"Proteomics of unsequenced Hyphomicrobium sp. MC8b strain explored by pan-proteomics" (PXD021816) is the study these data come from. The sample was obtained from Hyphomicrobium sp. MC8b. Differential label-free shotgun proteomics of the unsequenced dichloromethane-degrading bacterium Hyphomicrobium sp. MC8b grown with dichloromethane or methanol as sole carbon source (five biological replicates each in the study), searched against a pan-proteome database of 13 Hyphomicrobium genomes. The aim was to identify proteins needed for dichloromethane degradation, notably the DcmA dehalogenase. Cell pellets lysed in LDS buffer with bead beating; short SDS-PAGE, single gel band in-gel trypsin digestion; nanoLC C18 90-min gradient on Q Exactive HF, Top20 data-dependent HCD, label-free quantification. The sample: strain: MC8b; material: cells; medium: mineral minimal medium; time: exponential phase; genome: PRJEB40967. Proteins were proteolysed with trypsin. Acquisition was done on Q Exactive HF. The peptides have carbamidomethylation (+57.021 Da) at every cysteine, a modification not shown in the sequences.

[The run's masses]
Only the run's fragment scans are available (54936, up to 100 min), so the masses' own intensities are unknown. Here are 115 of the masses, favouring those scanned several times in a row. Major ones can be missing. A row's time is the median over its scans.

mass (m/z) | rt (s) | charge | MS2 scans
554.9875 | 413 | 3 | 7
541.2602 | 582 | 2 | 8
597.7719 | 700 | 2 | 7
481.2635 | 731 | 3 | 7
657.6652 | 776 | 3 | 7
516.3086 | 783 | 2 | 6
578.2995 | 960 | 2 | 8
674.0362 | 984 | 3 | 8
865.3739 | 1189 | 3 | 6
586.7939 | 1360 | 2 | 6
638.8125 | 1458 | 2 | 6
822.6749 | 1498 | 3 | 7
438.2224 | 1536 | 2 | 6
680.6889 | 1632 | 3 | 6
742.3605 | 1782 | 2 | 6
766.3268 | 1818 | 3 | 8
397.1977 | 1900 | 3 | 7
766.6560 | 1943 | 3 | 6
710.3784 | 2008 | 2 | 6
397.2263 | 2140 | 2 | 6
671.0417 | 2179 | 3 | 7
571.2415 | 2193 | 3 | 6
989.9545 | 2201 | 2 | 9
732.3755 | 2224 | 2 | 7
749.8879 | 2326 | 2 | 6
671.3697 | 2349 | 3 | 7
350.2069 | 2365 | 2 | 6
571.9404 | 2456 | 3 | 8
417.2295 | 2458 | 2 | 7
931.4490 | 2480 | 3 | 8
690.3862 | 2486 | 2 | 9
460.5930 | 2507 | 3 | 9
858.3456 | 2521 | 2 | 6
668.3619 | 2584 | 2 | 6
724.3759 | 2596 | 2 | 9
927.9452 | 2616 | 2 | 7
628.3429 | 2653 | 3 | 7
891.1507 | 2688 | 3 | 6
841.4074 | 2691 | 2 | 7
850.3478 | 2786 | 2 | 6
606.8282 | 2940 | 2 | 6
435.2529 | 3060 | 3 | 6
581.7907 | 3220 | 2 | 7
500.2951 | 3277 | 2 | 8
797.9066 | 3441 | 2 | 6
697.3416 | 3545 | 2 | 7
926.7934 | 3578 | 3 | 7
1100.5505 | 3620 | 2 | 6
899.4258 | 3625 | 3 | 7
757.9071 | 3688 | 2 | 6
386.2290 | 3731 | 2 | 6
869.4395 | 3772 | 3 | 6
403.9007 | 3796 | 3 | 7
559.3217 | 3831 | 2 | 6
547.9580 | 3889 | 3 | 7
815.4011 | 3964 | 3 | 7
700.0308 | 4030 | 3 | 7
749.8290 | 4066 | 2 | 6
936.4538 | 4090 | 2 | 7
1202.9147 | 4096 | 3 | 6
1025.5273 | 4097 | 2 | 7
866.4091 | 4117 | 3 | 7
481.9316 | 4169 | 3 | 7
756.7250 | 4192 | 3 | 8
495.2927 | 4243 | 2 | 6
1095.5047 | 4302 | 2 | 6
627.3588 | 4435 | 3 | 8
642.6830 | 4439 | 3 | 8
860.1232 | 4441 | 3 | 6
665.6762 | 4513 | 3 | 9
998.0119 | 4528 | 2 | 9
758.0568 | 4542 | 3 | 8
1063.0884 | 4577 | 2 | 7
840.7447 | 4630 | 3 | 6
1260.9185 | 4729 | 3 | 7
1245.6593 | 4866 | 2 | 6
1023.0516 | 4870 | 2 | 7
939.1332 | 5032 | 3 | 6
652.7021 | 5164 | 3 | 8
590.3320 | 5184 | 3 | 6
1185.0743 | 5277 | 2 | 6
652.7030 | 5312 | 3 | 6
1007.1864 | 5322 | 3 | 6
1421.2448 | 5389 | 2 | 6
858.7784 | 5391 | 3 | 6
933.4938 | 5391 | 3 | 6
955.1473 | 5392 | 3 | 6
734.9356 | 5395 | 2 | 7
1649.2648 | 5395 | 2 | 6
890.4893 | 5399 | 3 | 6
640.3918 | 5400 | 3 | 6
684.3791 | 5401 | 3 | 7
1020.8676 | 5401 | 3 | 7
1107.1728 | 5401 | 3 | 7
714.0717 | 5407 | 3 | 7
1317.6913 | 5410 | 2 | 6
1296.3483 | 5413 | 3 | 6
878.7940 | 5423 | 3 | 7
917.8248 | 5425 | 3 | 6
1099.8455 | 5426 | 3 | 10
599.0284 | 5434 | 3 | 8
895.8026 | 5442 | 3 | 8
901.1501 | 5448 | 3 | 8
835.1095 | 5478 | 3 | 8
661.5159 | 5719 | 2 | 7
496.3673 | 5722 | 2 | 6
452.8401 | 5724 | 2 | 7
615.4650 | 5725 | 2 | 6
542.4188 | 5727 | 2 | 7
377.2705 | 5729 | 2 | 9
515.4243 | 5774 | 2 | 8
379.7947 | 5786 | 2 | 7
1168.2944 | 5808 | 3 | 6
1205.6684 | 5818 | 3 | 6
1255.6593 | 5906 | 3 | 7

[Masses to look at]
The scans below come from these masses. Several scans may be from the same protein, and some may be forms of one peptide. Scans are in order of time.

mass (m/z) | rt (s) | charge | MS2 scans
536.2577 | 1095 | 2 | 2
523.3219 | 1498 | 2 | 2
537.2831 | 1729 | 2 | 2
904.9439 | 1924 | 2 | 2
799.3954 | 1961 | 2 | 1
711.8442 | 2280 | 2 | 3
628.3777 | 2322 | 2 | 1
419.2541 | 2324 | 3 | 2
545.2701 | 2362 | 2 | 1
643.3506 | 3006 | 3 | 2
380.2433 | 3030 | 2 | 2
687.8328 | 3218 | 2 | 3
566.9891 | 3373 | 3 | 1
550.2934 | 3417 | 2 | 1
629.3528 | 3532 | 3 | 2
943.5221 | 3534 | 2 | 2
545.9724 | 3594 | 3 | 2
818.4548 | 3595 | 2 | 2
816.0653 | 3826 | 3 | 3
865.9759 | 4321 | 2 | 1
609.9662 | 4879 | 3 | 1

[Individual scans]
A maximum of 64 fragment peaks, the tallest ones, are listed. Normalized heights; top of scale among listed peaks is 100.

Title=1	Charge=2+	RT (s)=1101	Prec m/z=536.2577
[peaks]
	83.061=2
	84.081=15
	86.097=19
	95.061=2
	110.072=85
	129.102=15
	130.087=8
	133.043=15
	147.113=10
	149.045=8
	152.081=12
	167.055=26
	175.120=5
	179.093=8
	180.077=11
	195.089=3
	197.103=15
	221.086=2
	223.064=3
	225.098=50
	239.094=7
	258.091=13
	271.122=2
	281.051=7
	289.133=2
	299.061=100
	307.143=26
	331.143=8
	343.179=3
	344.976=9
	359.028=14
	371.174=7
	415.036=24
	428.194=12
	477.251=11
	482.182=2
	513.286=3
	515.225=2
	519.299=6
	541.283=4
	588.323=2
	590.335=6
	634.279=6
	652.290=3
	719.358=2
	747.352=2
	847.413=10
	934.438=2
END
Marked peaks: {"y1": 147.113, "y2": 307.143, "y4": 477.251, "y5": 590.335, "y7": 847.413, "y8": 934.438, "b2": 225.098, "b4": 482.182, "b6": 652.290, "y1-H2O": 129.102, "y1-NH3": 130.087, "b5-H2O++": 289.133, "b6-H2O": 634.279, "b7-H2O": 747.352, "a2": 197.103, "int. PC": 258.091, "int. CIG": 331.143, "int. PCI": 371.174, "int. PCIG": 428.194, "int. PCIGI": 541.283, "K-NH3 immonium": 84.081, "L/I immonium": 86.097, "H immonium": 110.072, "C(cam) immonium": 133.043}
Possible sequences:
1. HSPCIGICK	99%
Protein: DUF1289 domain-containing protein (SAMN04488557_2530, A0A1I7NKM7, Hyphomicrobium facile)

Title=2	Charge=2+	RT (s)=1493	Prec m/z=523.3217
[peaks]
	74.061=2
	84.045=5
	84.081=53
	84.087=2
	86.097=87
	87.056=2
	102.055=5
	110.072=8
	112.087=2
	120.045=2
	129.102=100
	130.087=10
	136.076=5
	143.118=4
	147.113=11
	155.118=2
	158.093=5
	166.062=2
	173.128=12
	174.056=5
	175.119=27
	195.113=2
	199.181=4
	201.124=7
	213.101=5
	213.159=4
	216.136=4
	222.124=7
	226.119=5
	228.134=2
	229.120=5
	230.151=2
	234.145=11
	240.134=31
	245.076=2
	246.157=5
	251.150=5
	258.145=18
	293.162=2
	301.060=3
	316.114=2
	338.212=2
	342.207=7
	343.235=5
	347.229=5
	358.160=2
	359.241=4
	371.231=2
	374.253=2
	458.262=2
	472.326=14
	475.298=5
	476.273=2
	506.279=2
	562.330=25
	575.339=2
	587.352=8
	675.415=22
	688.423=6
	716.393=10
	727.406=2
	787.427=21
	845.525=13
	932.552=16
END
Marked peaks: {"y1": 175.119, "y3": 374.253, "y4": 475.298, "y5": 562.330, "y6": 675.415, "y6++": 338.212, "y8": 845.525, "y9": 932.552, "b2": 201.124, "b3": 258.145, "b4": 371.231, "y1-NH3": 158.093, "y9-NH3++": 458.262, "b3-H2O": 240.134, "a2": 173.128, "a3": 230.151, "a4": 343.235, "T immonium": 74.061, "K-NH3 immonium": 84.081, "L/I immonium": 86.097, "R-NH3 immonium": 112.087}
Possible sequences:
1. ISGLLSTAKR	99%
Protein: Acetyl-coenzyme A carboxylase carboxyl transferase subunit beta (accD, A0A1I7MV32, Hyphomicrobium facile)

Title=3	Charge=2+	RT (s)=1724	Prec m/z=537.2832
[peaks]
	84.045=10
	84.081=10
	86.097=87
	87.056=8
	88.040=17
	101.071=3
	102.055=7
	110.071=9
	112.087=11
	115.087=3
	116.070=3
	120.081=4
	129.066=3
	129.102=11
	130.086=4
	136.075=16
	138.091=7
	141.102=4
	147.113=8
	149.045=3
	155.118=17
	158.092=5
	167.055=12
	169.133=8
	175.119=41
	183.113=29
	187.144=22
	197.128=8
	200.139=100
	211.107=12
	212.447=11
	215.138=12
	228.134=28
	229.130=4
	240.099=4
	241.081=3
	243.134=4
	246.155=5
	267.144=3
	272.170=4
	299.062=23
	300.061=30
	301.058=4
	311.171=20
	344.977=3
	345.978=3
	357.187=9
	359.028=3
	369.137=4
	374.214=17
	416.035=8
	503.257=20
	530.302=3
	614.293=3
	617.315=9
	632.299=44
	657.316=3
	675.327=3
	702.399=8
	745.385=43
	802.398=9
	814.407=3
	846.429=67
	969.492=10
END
Marked peaks: {"y1": 175.119, "y2": 246.155, "y3": 374.214, "y4": 503.257, "y5": 632.299, "y6": 745.385, "y7": 846.429, "b2": 228.134, "y1-NH3": 158.092, "y2-NH3": 229.130, "y3-NH3": 357.187, "y5-H2O": 614.293, "b2-NH3": 211.107, "b3-H2O": 311.171, "a1": 87.056, "a2": 200.139, "int. LT-CO": 187.144, "int. LT-H2O": 197.128, "int. LT": 215.138, "int. IE": 243.134, "E-H2O immonium": 84.045, "L/I immonium": 86.097, "Q immonium": 101.071, "E immonium": 102.055, "R-NH3 immonium": 112.087}
Possible sequences:
1. NLTIEEQAR	99%
Protein: Inosine-5'-monophosphate dehydrogenase (guaB, A0A1I7NJT1, Hyphomicrobium facile)

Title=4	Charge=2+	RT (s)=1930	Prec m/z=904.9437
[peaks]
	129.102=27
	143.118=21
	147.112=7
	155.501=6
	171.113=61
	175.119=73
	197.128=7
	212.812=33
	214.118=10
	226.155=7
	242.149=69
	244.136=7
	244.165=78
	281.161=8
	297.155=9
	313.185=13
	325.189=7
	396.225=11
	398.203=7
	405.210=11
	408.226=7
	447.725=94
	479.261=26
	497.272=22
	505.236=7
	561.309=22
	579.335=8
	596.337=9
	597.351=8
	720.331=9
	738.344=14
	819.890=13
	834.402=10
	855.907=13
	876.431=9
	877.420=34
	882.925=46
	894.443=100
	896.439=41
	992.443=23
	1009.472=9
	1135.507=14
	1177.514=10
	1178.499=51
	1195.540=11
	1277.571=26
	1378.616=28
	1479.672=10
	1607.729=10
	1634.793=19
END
Marked peaks: {"y1": 175.119, "y3": 405.210, "y4": 561.309, "y7": 894.443, "y8": 1009.472, "y8++": 505.236, "y10": 1195.540, "y15++": 819.890, "b2": 171.113, "b3": 242.149, "b4": 313.185, "b16": 1634.793, "y7-H2O": 876.431, "y7-NH3": 877.420, "y8-NH3": 992.443, "y10-H2O": 1177.514, "y10-NH3": 1178.499, "y11-NH3": 1277.571, "y12-NH3": 1378.616, "y13-NH3": 1479.672, "b5-H2O": 396.225, "b6-H2O": 497.272, "b7-H2O": 596.337, "a2": 143.118, "parent-NH3++": 896.439, "int. AAA": 214.118}
Possible sequences:
1. VAAATTVGEDGFERTER	99%
Protein: Inosine-5'-monophosphate dehydrogenase (guaB, A0A1I7NJT1, Hyphomicrobium facile)

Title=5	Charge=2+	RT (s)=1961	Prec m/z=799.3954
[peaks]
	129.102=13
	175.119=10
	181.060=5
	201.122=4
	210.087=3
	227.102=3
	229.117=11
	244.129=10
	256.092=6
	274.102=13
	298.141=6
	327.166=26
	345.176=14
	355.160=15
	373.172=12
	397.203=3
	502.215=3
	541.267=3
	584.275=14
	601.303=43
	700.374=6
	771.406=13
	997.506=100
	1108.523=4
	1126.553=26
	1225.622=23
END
Marked peaks: {"y1": 175.119, "y5": 601.303, "y6": 700.374, "y7": 771.406, "y9": 997.506, "y10": 1126.553, "y11": 1225.622, "b3": 274.102, "b4": 373.172, "y5-NH3": 584.275, "y10-H2O": 1108.523, "b3-H2O": 256.092, "b4-H2O": 355.160, "a4": 345.176, "int. VE-CO": 201.122, "int. EP": 227.102, "int. VE": 229.117, "int. SGV": 244.129, "int. PEA": 298.141}
Possible sequences:
1. ESGVVEPEAVPNSQR	99%
Protein: Acetyl-coenzyme A carboxylase carboxyl transferase subunit beta (accD, A0A1I7MV32, Hyphomicrobium facile)

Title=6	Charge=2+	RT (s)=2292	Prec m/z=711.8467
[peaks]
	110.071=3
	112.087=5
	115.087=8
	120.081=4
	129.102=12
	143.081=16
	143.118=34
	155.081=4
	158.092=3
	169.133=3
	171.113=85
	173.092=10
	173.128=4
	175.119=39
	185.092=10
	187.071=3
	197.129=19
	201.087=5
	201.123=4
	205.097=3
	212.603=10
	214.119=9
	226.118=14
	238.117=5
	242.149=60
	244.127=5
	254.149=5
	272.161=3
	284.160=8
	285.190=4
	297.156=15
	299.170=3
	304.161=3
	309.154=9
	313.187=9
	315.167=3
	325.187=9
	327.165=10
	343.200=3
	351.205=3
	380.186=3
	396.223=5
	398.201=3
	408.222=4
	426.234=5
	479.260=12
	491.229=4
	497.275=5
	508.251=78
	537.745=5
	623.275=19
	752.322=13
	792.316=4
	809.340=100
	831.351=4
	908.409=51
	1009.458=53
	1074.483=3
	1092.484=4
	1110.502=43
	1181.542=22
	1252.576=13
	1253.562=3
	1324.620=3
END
Relative to scan 4, this peptide measures about 386.19 Da lighter. The peaks in common include that scan's b2, b3, b4 and y1. Moved by the same mass: that scan's y7 to 508.251 (y4 here), y8 to 623.275 (y5 here), y10 to 809.340 (y7 here).
Marked peaks: {"y1": 175.119, "y2": 304.161, "y4": 508.251, "y5": 623.275, "y6": 752.322, "y7": 809.340, "y8": 908.409, "y9": 1009.458, "y10": 1110.502, "y11": 1181.542, "y12": 1252.576, "b2": 171.113, "b3": 242.149, "b4": 313.187, "y1-NH3": 158.092, "y4-NH3": 491.229, "y7-NH3": 792.316, "b5-H2O": 396.223, "b6-H2O": 497.275, "a2": 143.118, "a4": 285.190, "int. AA-CO": 115.087, "int. AA": 143.081, "int. AT-H2O": 155.081, "int. AT": 173.092, "int. TV-CO": 173.128, "int. GE": 187.071, "int. TV": 201.123, "int. GF": 205.097, "int. AAA": 214.119, "int. AAT-H2O": 226.118, "int. AAT": 244.127, "int. AAAT": 315.167, "R-NH3 immonium": 112.087, "F immonium": 120.081}
Possible sequences:
1. VAAATTVGEDGFER	99%
Protein: Inosine-5'-monophosphate dehydrogenase (guaB, A0A1I7NJT1, Hyphomicrobium facile)

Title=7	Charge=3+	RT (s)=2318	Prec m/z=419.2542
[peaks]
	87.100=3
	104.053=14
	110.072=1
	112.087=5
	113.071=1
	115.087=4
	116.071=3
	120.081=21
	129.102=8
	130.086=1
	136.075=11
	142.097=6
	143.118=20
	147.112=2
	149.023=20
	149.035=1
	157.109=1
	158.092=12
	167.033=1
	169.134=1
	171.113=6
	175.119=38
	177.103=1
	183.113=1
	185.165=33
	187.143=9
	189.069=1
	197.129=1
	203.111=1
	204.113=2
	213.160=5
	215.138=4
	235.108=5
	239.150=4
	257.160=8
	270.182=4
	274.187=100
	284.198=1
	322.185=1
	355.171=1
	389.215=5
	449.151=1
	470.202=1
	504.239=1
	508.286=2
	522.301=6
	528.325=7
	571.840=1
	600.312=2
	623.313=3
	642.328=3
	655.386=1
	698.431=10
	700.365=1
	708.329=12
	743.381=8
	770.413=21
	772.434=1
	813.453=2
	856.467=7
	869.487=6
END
Marked peaks: {"y1": 175.119, "y2": 274.187, "y3": 389.215, "y9++": 522.301, "y10++": 571.840, "b2": 213.160, "b3": 270.182, "y1-H2O": 157.109, "y1-NH3": 158.092, "y2-NH3": 257.160, "y5-NH3": 642.328, "y6-NH3": 743.381, "y7-NH3": 856.467, "a2": 185.165, "int. GI-CO": 143.118, "int. GI": 171.113, "int. LT-CO": 187.143, "int. LT-H2O": 197.129, "int. LT": 215.138, "int. GIL": 284.198, "R-NH3 immonium": 112.087}
Possible sequences:
1. LVGILTNRDVR	99%
Protein: Inosine-5'-monophosphate dehydrogenase (guaB, A0A1I7NJT1, Hyphomicrobium facile)

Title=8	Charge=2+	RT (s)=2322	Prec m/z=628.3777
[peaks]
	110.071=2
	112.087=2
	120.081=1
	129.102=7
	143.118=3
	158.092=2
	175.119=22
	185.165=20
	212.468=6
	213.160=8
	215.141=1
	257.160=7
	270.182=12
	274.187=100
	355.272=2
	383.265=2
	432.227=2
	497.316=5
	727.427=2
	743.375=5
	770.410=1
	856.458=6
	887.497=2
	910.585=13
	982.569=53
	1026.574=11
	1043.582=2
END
The same neutral mass as scan 7, at another charge and at about the same time. Shared peaks include that scan's b2, b3, y1 and y2.
Marked peaks: {"y1": 175.119, "y2": 274.187, "b2": 213.160, "b3": 270.182, "b4": 383.265, "b9": 982.569, "y1-NH3": 158.092, "y2-NH3": 257.160, "y6-NH3": 743.375, "y7-NH3": 856.458, "y9-NH3": 1026.574, "a2": 185.165, "a4": 355.272, "int. LT": 215.141, "R-NH3 immonium": 112.087}
Possible sequences:
1. LVGILTNRDVR	99%
Protein: Inosine-5'-monophosphate dehydrogenase (guaB, A0A1I7NJT1, Hyphomicrobium facile)

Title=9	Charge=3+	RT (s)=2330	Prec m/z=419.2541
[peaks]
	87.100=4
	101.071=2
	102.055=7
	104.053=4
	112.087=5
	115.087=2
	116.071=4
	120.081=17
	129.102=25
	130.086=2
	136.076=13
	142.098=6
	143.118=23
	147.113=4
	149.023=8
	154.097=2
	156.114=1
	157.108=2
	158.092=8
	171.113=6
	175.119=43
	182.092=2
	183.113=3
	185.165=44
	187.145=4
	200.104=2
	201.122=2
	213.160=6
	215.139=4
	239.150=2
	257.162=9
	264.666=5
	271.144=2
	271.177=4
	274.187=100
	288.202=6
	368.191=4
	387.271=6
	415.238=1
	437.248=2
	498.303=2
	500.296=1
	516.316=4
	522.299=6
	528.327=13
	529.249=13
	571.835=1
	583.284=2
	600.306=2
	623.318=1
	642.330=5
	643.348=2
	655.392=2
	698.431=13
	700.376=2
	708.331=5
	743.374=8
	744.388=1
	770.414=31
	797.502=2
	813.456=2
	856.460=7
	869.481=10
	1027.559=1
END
Same precursor as scan 7 and at about the same time. Recurring here: that scan's b2, y1, y2, y9++ and y10++.
Marked peaks: {"y1": 175.119, "y2": 274.187, "y7++": 437.248, "y9++": 522.299, "y10++": 571.835, "b2": 213.160, "y1-H2O": 157.108, "y1-NH3": 158.092, "y2-NH3": 257.162, "y5-NH3": 642.330, "y6-NH3": 743.374, "y7-NH3": 856.460, "a2": 185.165, "int. GI-CO": 143.118, "int. GI": 171.113, "int. LT-CO": 187.145, "int. LT": 215.139, "R-NH3 immonium": 112.087}
Possible sequences:
1. LVGILTNRDVR	99%
Protein: Inosine-5'-monophosphate dehydrogenase (guaB, A0A1I7NJT1, Hyphomicrobium facile)

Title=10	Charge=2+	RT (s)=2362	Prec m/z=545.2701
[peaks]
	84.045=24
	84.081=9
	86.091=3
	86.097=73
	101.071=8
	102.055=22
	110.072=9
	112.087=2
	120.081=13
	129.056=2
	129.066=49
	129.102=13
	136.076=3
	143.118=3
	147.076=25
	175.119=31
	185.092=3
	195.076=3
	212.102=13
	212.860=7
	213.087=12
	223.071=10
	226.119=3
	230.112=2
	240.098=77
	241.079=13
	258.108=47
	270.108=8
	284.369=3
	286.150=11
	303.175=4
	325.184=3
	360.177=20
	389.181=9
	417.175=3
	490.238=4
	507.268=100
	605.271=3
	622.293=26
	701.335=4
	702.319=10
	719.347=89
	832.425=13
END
Marked peaks: {"y1": 175.119, "y2": 303.175, "y4": 507.268, "y5": 622.293, "y6": 719.347, "y6++": 360.177, "y7": 832.425, "b2": 258.108, "y2-NH3": 286.150, "y4-NH3": 490.238, "y5-NH3": 605.271, "y6-H2O": 701.335, "y6-NH3": 702.319, "b2-H2O": 240.098, "b2-NH3": 241.079, "a1": 102.055, "a2": 230.112, "int. PD-CO": 185.092, "int. PD": 213.087, "int. PDG": 270.108, "int. PDGF": 417.175, "E-H2O immonium": 84.045, "L/I immonium": 86.097, "Q immonium": 101.071, "R-NH3 immonium": 112.087, "F immonium": 120.081}
Possible sequences:
1. EQLPDGFQR	99%
Protein: Acetyl-coenzyme A carboxylase carboxyl transferase subunit beta (accD, A0A1I7MV32, Hyphomicrobium facile)

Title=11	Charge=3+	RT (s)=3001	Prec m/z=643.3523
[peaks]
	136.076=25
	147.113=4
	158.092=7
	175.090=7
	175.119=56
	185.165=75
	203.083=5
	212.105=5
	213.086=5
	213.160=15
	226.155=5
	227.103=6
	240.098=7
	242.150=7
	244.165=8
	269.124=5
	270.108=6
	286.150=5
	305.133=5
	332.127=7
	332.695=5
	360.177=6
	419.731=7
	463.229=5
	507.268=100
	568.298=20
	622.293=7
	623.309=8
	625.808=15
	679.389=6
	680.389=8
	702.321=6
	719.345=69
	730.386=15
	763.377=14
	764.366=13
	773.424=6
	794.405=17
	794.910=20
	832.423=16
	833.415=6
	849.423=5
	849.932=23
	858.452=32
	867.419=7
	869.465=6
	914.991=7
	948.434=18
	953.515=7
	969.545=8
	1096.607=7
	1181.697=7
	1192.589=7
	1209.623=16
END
Compared with scan 10, this peptide measures about 838.51 Da heavier. Shared peaks include scan 10's y1, y4, y5, y6, y6++ and y7. Moved by the same mass: that scan's b2 to 1096.607 (b9 here).
Marked peaks: {"y1": 175.119, "y4": 507.268, "y5": 622.293, "y6": 719.345, "y6++": 360.177, "y7": 832.423, "y12++": 730.386, "y13++": 794.405, "y14++": 858.452, "y15++": 914.991, "b2": 213.160, "b9": 1096.607, "y1-NH3": 158.092, "y2-NH3": 286.150, "y6-NH3": 702.321, "y14-NH3++": 849.932, "a2": 185.165, "int. PD": 213.086, "int. IQ": 242.150, "int. PDG": 270.108, "y13++ M+1": 794.910}
Possible sequences:
1. VIQQTIREQLPDGFQR	99%
Protein: Acetyl-coenzyme A carboxylase carboxyl transferase subunit beta (accD, A0A1I7MV32, Hyphomicrobium facile)

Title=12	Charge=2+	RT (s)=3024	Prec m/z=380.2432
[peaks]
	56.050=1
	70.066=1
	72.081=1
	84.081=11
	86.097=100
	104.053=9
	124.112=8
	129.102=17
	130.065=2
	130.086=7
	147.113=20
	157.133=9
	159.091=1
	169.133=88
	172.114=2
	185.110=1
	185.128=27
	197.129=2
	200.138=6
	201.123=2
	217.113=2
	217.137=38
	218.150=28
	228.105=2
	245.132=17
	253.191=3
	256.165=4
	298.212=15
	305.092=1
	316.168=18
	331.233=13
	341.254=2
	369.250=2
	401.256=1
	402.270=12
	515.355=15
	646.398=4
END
Marked peaks: nothing assigned
Possible sequences: no reliable match

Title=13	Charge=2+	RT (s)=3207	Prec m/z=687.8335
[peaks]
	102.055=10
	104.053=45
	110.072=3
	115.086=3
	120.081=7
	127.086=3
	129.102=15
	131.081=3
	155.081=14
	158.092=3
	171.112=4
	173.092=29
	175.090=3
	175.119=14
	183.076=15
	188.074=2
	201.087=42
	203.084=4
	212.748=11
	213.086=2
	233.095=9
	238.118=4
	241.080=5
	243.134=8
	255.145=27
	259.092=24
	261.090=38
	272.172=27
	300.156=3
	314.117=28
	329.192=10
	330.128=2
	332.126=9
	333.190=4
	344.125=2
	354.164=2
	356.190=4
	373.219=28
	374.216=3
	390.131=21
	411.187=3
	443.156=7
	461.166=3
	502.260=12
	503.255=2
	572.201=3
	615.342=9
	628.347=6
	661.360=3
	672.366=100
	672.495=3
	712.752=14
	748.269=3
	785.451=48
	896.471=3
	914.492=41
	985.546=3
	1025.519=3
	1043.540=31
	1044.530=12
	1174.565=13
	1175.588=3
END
Marked peaks: {"y1": 175.119, "y7": 914.492, "y8": 1043.540, "b2": 261.090, "b3": 332.126, "b4": 461.166, "y1-NH3": 158.092, "y8-H2O": 1025.519, "b3-H2O": 314.117, "b4-H2O": 443.156, "a1": 102.055, "a2": 233.095, "M immonium": 104.053, "H immonium": 110.072, "F immonium": 120.081}
Possible sequences:
1. EMAEFEHVARR	45%
2. EMAEEFHVARR	5%
3. something unlisted	50%
Two adjacent residues could be the other way round.
Protein: Cellulose biosynthesis protein BcsQ (SAMN04488557_0500, A0A1I7MVV1, Hyphomicrobium facile), if the peptide is right

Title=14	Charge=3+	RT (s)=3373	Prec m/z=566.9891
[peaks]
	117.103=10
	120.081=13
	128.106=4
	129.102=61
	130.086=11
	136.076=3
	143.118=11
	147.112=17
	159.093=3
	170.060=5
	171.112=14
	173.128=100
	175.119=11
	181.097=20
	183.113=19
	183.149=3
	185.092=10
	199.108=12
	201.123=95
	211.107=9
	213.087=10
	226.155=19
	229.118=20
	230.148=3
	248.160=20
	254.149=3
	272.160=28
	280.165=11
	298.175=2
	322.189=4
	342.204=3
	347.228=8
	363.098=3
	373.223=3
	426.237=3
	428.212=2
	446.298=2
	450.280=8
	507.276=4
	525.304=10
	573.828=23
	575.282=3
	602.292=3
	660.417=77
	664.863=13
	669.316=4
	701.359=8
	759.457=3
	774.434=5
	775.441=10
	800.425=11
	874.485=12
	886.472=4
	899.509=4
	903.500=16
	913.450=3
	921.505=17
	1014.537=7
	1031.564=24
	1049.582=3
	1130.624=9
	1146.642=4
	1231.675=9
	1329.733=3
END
Marked peaks: {"y1": 175.119, "y2": 322.189, "y3": 450.280, "y5": 660.417, "y6": 775.441, "y7": 903.500, "y8": 1031.564, "y9": 1130.624, "y7-NH3": 886.472, "y8-NH3": 1014.537, "y8-H2O++": 507.276, "b12-H2O": 1231.675, "F immonium": 120.081}
Possible sequences:
1. VVSVPSVQQDPLKFR	98%
Protein: a variant or close relative of Acetyl-coenzyme A carboxylase carboxyl transferase subunit beta (accD, A0A1I7MV32, Hyphomicrobium facile)

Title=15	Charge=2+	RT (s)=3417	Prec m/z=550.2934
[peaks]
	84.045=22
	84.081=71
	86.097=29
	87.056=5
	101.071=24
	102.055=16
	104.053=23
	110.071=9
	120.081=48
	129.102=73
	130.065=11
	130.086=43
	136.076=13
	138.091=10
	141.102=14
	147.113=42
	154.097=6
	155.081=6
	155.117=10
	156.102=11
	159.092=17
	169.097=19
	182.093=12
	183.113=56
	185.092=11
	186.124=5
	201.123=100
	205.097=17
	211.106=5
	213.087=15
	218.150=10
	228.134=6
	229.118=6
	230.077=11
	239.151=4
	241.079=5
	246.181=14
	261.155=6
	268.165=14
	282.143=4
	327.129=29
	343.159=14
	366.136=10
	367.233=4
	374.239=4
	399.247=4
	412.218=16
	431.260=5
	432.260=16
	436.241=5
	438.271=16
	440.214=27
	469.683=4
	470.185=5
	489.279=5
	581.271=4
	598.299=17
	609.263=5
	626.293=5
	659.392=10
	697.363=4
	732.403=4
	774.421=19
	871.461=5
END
Marked peaks: {"y1": 147.113, "y2": 246.181, "y3": 432.260, "y5": 659.392, "y6": 774.421, "y7": 871.461, "y7++": 436.241, "b2": 229.118, "y1-H2O": 129.102, "y1-NH3": 130.086, "b2-H2O": 211.106, "a1": 102.055, "a2": 201.123, "int. PDN": 327.129, "int. DNL": 343.159, "int. PDNL": 440.214, "int. PDNLW": 626.293, "E-H2O immonium": 84.045, "K-NH3 immonium": 84.081, "L/I immonium": 86.097, "N immonium": 87.056, "W immonium": 159.092}
Possible sequences:
1. EVPDNLWVK	99%
Protein: a variant or close relative of Acetyl-coenzyme A carboxylase carboxyl transferase subunit beta (accD, A0A1I7MV32, Hyphomicrobium facile)

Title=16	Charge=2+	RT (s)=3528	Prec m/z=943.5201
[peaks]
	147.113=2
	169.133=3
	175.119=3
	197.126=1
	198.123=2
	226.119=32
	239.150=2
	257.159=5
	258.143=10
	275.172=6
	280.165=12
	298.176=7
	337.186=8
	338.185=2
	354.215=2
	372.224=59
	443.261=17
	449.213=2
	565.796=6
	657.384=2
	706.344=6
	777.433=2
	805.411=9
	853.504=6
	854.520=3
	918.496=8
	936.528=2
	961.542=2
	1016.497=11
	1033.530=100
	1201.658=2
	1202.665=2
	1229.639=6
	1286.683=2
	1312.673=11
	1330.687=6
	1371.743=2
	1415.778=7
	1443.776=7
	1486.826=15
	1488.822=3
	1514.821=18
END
Marked peaks: {"y1": 147.113, "y2": 275.172, "y3": 372.224, "y4": 443.261, "y6": 657.384, "y8": 853.504, "b3": 449.213, "b6": 706.344, "b7": 805.411, "b8": 918.496, "b9": 1033.530, "b10++": 565.796, "b11": 1229.639, "b12": 1330.687, "b13": 1443.776, "b14": 1514.821, "y2-H2O": 257.159, "y2-NH3": 258.143, "y3-H2O": 354.215, "b9-NH3": 1016.497, "b12-H2O": 1312.673, "a11": 1201.658, "a13": 1415.778, "a14": 1486.826, "int. PV-CO": 169.133, "int. PV": 197.126, "int. PQ-CO": 198.123, "int. PQ": 226.119, "int. PVT-H2O": 280.165, "int. PVT": 298.176, "a11 M+1": 1202.665}
Possible sequences:
1. RYESGIVLDPVTIAPQK	99%
Protein: Inosine-5'-monophosphate dehydrogenase (guaB, A0A1I7NJT1, Hyphomicrobium facile)

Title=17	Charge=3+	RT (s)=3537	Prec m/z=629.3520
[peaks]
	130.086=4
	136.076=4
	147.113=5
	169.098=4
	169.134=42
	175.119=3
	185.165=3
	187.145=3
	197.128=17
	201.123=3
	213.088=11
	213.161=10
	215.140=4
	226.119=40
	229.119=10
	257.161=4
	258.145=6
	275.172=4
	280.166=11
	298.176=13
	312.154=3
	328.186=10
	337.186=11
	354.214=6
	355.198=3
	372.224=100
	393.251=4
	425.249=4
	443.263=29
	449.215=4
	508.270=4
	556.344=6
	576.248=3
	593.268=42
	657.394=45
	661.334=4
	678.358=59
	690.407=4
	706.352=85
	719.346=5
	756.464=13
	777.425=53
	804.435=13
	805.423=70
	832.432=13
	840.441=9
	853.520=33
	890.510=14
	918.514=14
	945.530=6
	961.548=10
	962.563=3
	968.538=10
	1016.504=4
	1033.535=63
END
The same neutral mass as scan 16, at another charge and at about the same time. Shared peaks include that scan's b8, b9, y1, y2, y3, y4, y6 and y8.
Marked peaks: {"y1": 147.113, "y2": 275.172, "y3": 372.224, "y4": 443.263, "y5": 556.344, "y6": 657.394, "y7": 756.464, "y8": 853.520, "y9": 968.538, "b3": 449.215, "b5": 593.268, "b6": 706.352, "b7": 805.423, "b8": 918.514, "b9": 1033.535, "y1-NH3": 130.086, "y2-H2O": 257.161, "y2-NH3": 258.145, "y3-H2O": 354.214, "y3-NH3": 355.198, "y4-H2O": 425.249, "b5-NH3": 576.248, "b9-NH3": 1016.504, "b9-H2O++": 508.270, "a6": 678.358, "a7": 777.425, "a8": 890.510, "int. AP": 169.098, "int. PV-CO": 169.134, "int. IV-CO": 185.165, "int. TI-CO": 187.145, "int. PV": 197.128, "int. VT": 201.123, "int. DP": 213.088, "int. IV": 213.161, "int. TI": 215.140, "int. PQ": 226.119, "int. LD": 229.119, "int. PVT-H2O": 280.166, "int. PVT": 298.176, "int. DPV": 312.154, "int. VLD": 328.186, "Y immonium": 136.076}
Possible sequences:
1. RYESGIVLDPVTIAPQK	99%
Protein: Inosine-5'-monophosphate dehydrogenase (guaB, A0A1I7NJT1, Hyphomicrobium facile)

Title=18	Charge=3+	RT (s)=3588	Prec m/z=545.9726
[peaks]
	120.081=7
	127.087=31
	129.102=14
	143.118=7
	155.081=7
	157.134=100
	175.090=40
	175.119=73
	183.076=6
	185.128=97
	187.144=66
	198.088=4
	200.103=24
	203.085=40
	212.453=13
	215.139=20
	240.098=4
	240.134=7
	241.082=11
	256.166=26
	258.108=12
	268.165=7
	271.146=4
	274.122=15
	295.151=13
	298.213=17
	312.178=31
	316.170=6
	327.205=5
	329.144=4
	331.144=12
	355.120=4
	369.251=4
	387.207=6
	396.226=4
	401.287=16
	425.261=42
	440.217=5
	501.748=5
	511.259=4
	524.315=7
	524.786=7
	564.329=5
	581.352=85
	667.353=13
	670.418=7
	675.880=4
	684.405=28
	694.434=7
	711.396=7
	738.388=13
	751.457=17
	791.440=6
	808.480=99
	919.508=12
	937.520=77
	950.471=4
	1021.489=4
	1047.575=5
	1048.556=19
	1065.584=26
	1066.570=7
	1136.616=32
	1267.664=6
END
Marked peaks: {"y1": 175.119, "y2": 312.178, "y3": 425.261, "y5": 581.352, "y6": 694.434, "y7": 751.457, "y8": 808.480, "y9": 937.520, "y10": 1065.584, "y11": 1136.616, "y12": 1267.664, "b2": 185.128, "b3": 298.213, "b4": 369.251, "y2-NH3": 295.151, "y5-NH3": 564.329, "y8-NH3++": 396.226, "y9-H2O": 919.508, "y10-H2O": 1047.575, "y10-NH3": 1048.556, "y10-NH3++": 524.786, "a2": 157.134, "int. AM-CO": 175.090, "int. AQ": 200.103, "int. AM": 203.085, "int. QE-H2O": 240.098, "int. AIA": 256.166, "int. QE": 258.108, "int. AMA": 274.122, "int. IAM": 316.170, "int. GIGV": 327.205, "int. AQE": 329.144, "int. MAQ": 331.144, "int. AIAM": 387.207}
Possible sequences:
1. LAIAMAQEGGIGVIHR	99%
Protein: Inosine-5'-monophosphate dehydrogenase (guaB, A0A1I7NJT1, Hyphomicrobium facile)

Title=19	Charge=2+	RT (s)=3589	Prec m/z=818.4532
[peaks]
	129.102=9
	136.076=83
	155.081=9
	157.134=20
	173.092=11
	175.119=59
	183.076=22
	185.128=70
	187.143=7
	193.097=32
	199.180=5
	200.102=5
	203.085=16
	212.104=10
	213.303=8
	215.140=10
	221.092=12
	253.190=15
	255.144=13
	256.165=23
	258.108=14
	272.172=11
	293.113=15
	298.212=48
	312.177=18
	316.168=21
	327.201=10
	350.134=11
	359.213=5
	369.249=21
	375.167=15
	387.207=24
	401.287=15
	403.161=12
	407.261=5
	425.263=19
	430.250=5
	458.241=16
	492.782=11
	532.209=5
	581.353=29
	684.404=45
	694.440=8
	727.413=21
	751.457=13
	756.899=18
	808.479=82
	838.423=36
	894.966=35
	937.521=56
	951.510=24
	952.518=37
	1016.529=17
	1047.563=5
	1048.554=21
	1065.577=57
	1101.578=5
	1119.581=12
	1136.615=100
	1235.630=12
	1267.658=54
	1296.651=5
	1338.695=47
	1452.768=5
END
The same neutral mass as scan 18, in a different charge state and at about the same time. Shared peaks include scan 18's y5, y6, y7, y8, y9, y10, y11 and y12.
Marked peaks: {"y1": 175.119, "y2": 312.177, "y3": 425.263, "y5": 581.353, "y6": 694.440, "y7": 751.457, "y8": 808.479, "y9": 937.521, "y10": 1065.577, "y11": 1136.615, "y12": 1267.658, "y13": 1338.695, "b2": 185.128, "b3": 298.212, "b4": 369.249, "y10-H2O": 1047.563, "y10-NH3": 1048.554, "y11-NH3": 1119.581, "a2": 157.134, "int. AQ": 200.102, "int. AM": 203.085, "int. AIA": 256.165, "int. QE": 258.108, "int. IAM": 316.168, "int. GIGV": 327.201, "int. AIAM": 387.207}
Possible sequences:
1. LAIAMAQEGGIGVIHR	99%
Protein: Inosine-5'-monophosphate dehydrogenase (guaB, A0A1I7NJT1, Hyphomicrobium facile)

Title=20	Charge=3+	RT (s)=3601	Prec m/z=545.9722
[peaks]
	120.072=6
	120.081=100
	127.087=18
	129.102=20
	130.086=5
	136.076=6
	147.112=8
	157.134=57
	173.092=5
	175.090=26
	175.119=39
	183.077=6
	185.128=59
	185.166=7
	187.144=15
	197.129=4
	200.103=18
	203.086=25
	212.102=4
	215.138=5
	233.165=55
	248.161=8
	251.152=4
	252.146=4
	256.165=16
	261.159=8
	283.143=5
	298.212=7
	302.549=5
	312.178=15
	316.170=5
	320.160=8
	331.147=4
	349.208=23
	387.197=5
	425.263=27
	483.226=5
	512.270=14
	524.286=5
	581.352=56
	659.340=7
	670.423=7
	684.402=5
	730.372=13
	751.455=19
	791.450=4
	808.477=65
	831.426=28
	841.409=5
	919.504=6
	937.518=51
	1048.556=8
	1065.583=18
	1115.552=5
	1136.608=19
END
Same precursor as scan 18 and at about the same time. The peaks in common include scan 18's y2, y3, y5, y7, y8, y9, y10 and y11.
Marked peaks: {"y1": 175.119, "y2": 312.178, "y3": 425.263, "y5": 581.352, "y7": 751.455, "y8": 808.477, "y9": 937.518, "y10": 1065.583, "y11": 1136.608, "b2": 185.128, "b3": 298.212, "y8-NH3": 791.450, "y9-H2O": 919.504, "y10-NH3": 1048.556, "y10-H2O++": 524.286, "a2": 157.134, "int. AM-CO": 175.090, "int. AQ": 200.103, "int. AM": 203.086, "int. IH": 251.152, "int. AIA": 256.165, "int. IAM": 316.170}
Possible sequences:
1. LAIAMAQEGGIGVIHR	99%
Protein: Inosine-5'-monophosphate dehydrogenase (guaB, A0A1I7NJT1, Hyphomicrobium facile)

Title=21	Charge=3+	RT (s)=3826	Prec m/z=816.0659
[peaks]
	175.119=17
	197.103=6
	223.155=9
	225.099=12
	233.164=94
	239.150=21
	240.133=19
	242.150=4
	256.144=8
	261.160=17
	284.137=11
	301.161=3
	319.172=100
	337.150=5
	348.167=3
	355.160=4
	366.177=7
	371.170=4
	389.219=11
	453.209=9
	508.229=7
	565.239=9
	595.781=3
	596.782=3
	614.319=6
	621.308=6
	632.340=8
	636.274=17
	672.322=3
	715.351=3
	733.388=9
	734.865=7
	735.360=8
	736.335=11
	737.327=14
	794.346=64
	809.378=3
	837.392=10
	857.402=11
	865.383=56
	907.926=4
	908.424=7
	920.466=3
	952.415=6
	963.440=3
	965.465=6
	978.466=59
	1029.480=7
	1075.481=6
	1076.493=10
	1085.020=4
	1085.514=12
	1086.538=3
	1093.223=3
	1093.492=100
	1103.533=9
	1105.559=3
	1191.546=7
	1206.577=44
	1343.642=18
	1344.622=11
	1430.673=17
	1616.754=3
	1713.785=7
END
Marked peaks: nothing assigned
Possible sequences: unknown

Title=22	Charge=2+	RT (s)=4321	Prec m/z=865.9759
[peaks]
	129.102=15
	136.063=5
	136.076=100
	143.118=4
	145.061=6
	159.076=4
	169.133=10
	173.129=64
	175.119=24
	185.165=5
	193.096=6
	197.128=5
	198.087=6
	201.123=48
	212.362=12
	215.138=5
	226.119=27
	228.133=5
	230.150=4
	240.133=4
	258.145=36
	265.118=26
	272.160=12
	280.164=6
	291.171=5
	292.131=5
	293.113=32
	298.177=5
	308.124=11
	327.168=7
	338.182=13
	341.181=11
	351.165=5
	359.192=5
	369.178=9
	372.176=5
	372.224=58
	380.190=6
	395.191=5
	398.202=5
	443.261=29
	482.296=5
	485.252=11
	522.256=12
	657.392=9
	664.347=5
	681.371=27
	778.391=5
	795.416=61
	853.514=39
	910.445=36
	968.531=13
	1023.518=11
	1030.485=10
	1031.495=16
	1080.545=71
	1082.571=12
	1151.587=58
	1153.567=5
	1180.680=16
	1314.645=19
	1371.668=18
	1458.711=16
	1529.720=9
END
Marked peaks: {"y3": 372.224, "y4": 443.261, "y6": 657.392, "y8": 853.514, "y9": 968.531, "b2": 293.113, "y1-H2O": 129.102, "y2-NH3": 258.145, "a2": 265.118, "int. PVT-H2O": 280.164, "int. PVT": 298.177, "int. PVTIA": 482.296, "Y immonium": 136.076}
Possible sequences:
1. YESGIVLDPVTIAPQK isolated at M+1	90%
Protein: Inosine-5'-monophosphate dehydrogenase (guaB, A0A1I7NJT1, Hyphomicrobium facile)

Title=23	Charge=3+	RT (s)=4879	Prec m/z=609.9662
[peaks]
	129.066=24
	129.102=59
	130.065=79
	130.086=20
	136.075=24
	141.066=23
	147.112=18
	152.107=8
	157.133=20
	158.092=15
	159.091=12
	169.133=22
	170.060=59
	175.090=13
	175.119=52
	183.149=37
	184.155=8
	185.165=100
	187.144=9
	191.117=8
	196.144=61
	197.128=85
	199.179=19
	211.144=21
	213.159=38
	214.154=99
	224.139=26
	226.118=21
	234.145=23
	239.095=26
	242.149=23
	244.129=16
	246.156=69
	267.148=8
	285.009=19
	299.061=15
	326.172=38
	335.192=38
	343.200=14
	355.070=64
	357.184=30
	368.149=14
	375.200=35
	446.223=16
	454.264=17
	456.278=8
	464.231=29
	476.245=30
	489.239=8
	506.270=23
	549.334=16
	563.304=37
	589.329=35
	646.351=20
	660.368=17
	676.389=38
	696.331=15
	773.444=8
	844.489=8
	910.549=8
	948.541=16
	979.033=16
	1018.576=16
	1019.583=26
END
Marked peaks: nothing assigned
Possible sequences: unassigned

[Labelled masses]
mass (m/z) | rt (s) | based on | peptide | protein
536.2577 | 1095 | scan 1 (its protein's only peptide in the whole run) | HSPCIGICK | DUF1289 domain-containing protein (A0A1I7NKM7) (rests on one peptide)
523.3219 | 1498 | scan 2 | ISGLLSTAKR | accD
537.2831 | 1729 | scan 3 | NLTIEEQAR | guaB
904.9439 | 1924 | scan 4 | VAAATTVGEDGFERTER | guaB
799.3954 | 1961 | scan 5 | ESGVVEPEAVPNSQR | accD
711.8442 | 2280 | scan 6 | VAAATTVGEDGFER | guaB
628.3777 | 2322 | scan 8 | LVGILTNRDVR | guaB
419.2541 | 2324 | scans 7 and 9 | LVGILTNRDVR | guaB
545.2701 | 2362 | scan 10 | EQLPDGFQR | accD
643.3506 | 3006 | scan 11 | VIQQTIREQLPDGFQR | accD
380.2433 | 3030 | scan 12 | unknown | -
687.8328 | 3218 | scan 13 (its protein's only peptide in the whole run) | EMAEFEHVARR (only a guess) | Cellulose biosynthesis protein BcsQ (A0A1I7MVV1), if the peptide is right (rests on one peptide)
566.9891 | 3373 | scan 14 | VVSVPSVQQDPLKFR | a variant or close relative of accD
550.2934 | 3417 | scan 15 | EVPDNLWVK | a variant or close relative of accD
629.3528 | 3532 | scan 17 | RYESGIVLDPVTIAPQK | guaB
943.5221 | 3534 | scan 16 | RYESGIVLDPVTIAPQK | guaB
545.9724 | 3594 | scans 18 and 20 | LAIAMAQEGGIGVIHR | guaB
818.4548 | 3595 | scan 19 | LAIAMAQEGGIGVIHR | guaB
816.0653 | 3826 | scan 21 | unknown | -
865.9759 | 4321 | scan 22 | YESGIVLDPVTIAPQK isolated at M+1 | guaB
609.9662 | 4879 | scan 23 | unknown | -

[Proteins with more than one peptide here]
- Scans 2, 5, 10, 11, 14 and 15: 6 peptides of Acetyl-coenzyme A carboxylase carboxyl transferase subunit beta (accD, A0A1I7MV32, Hyphomicrobium facile) or of its close relatives.
- Scans 3, 4, 6, 7, 8, 9, 16, 17, 18, 19, 20 and 22: 7 peptides of Inosine-5'-monophosphate dehydrogenase (guaB, A0A1I7NJT1, Hyphomicrobium facile). These scans cover residues 62-86, 93-109, 145-155 and 234-250 of its 504 residues.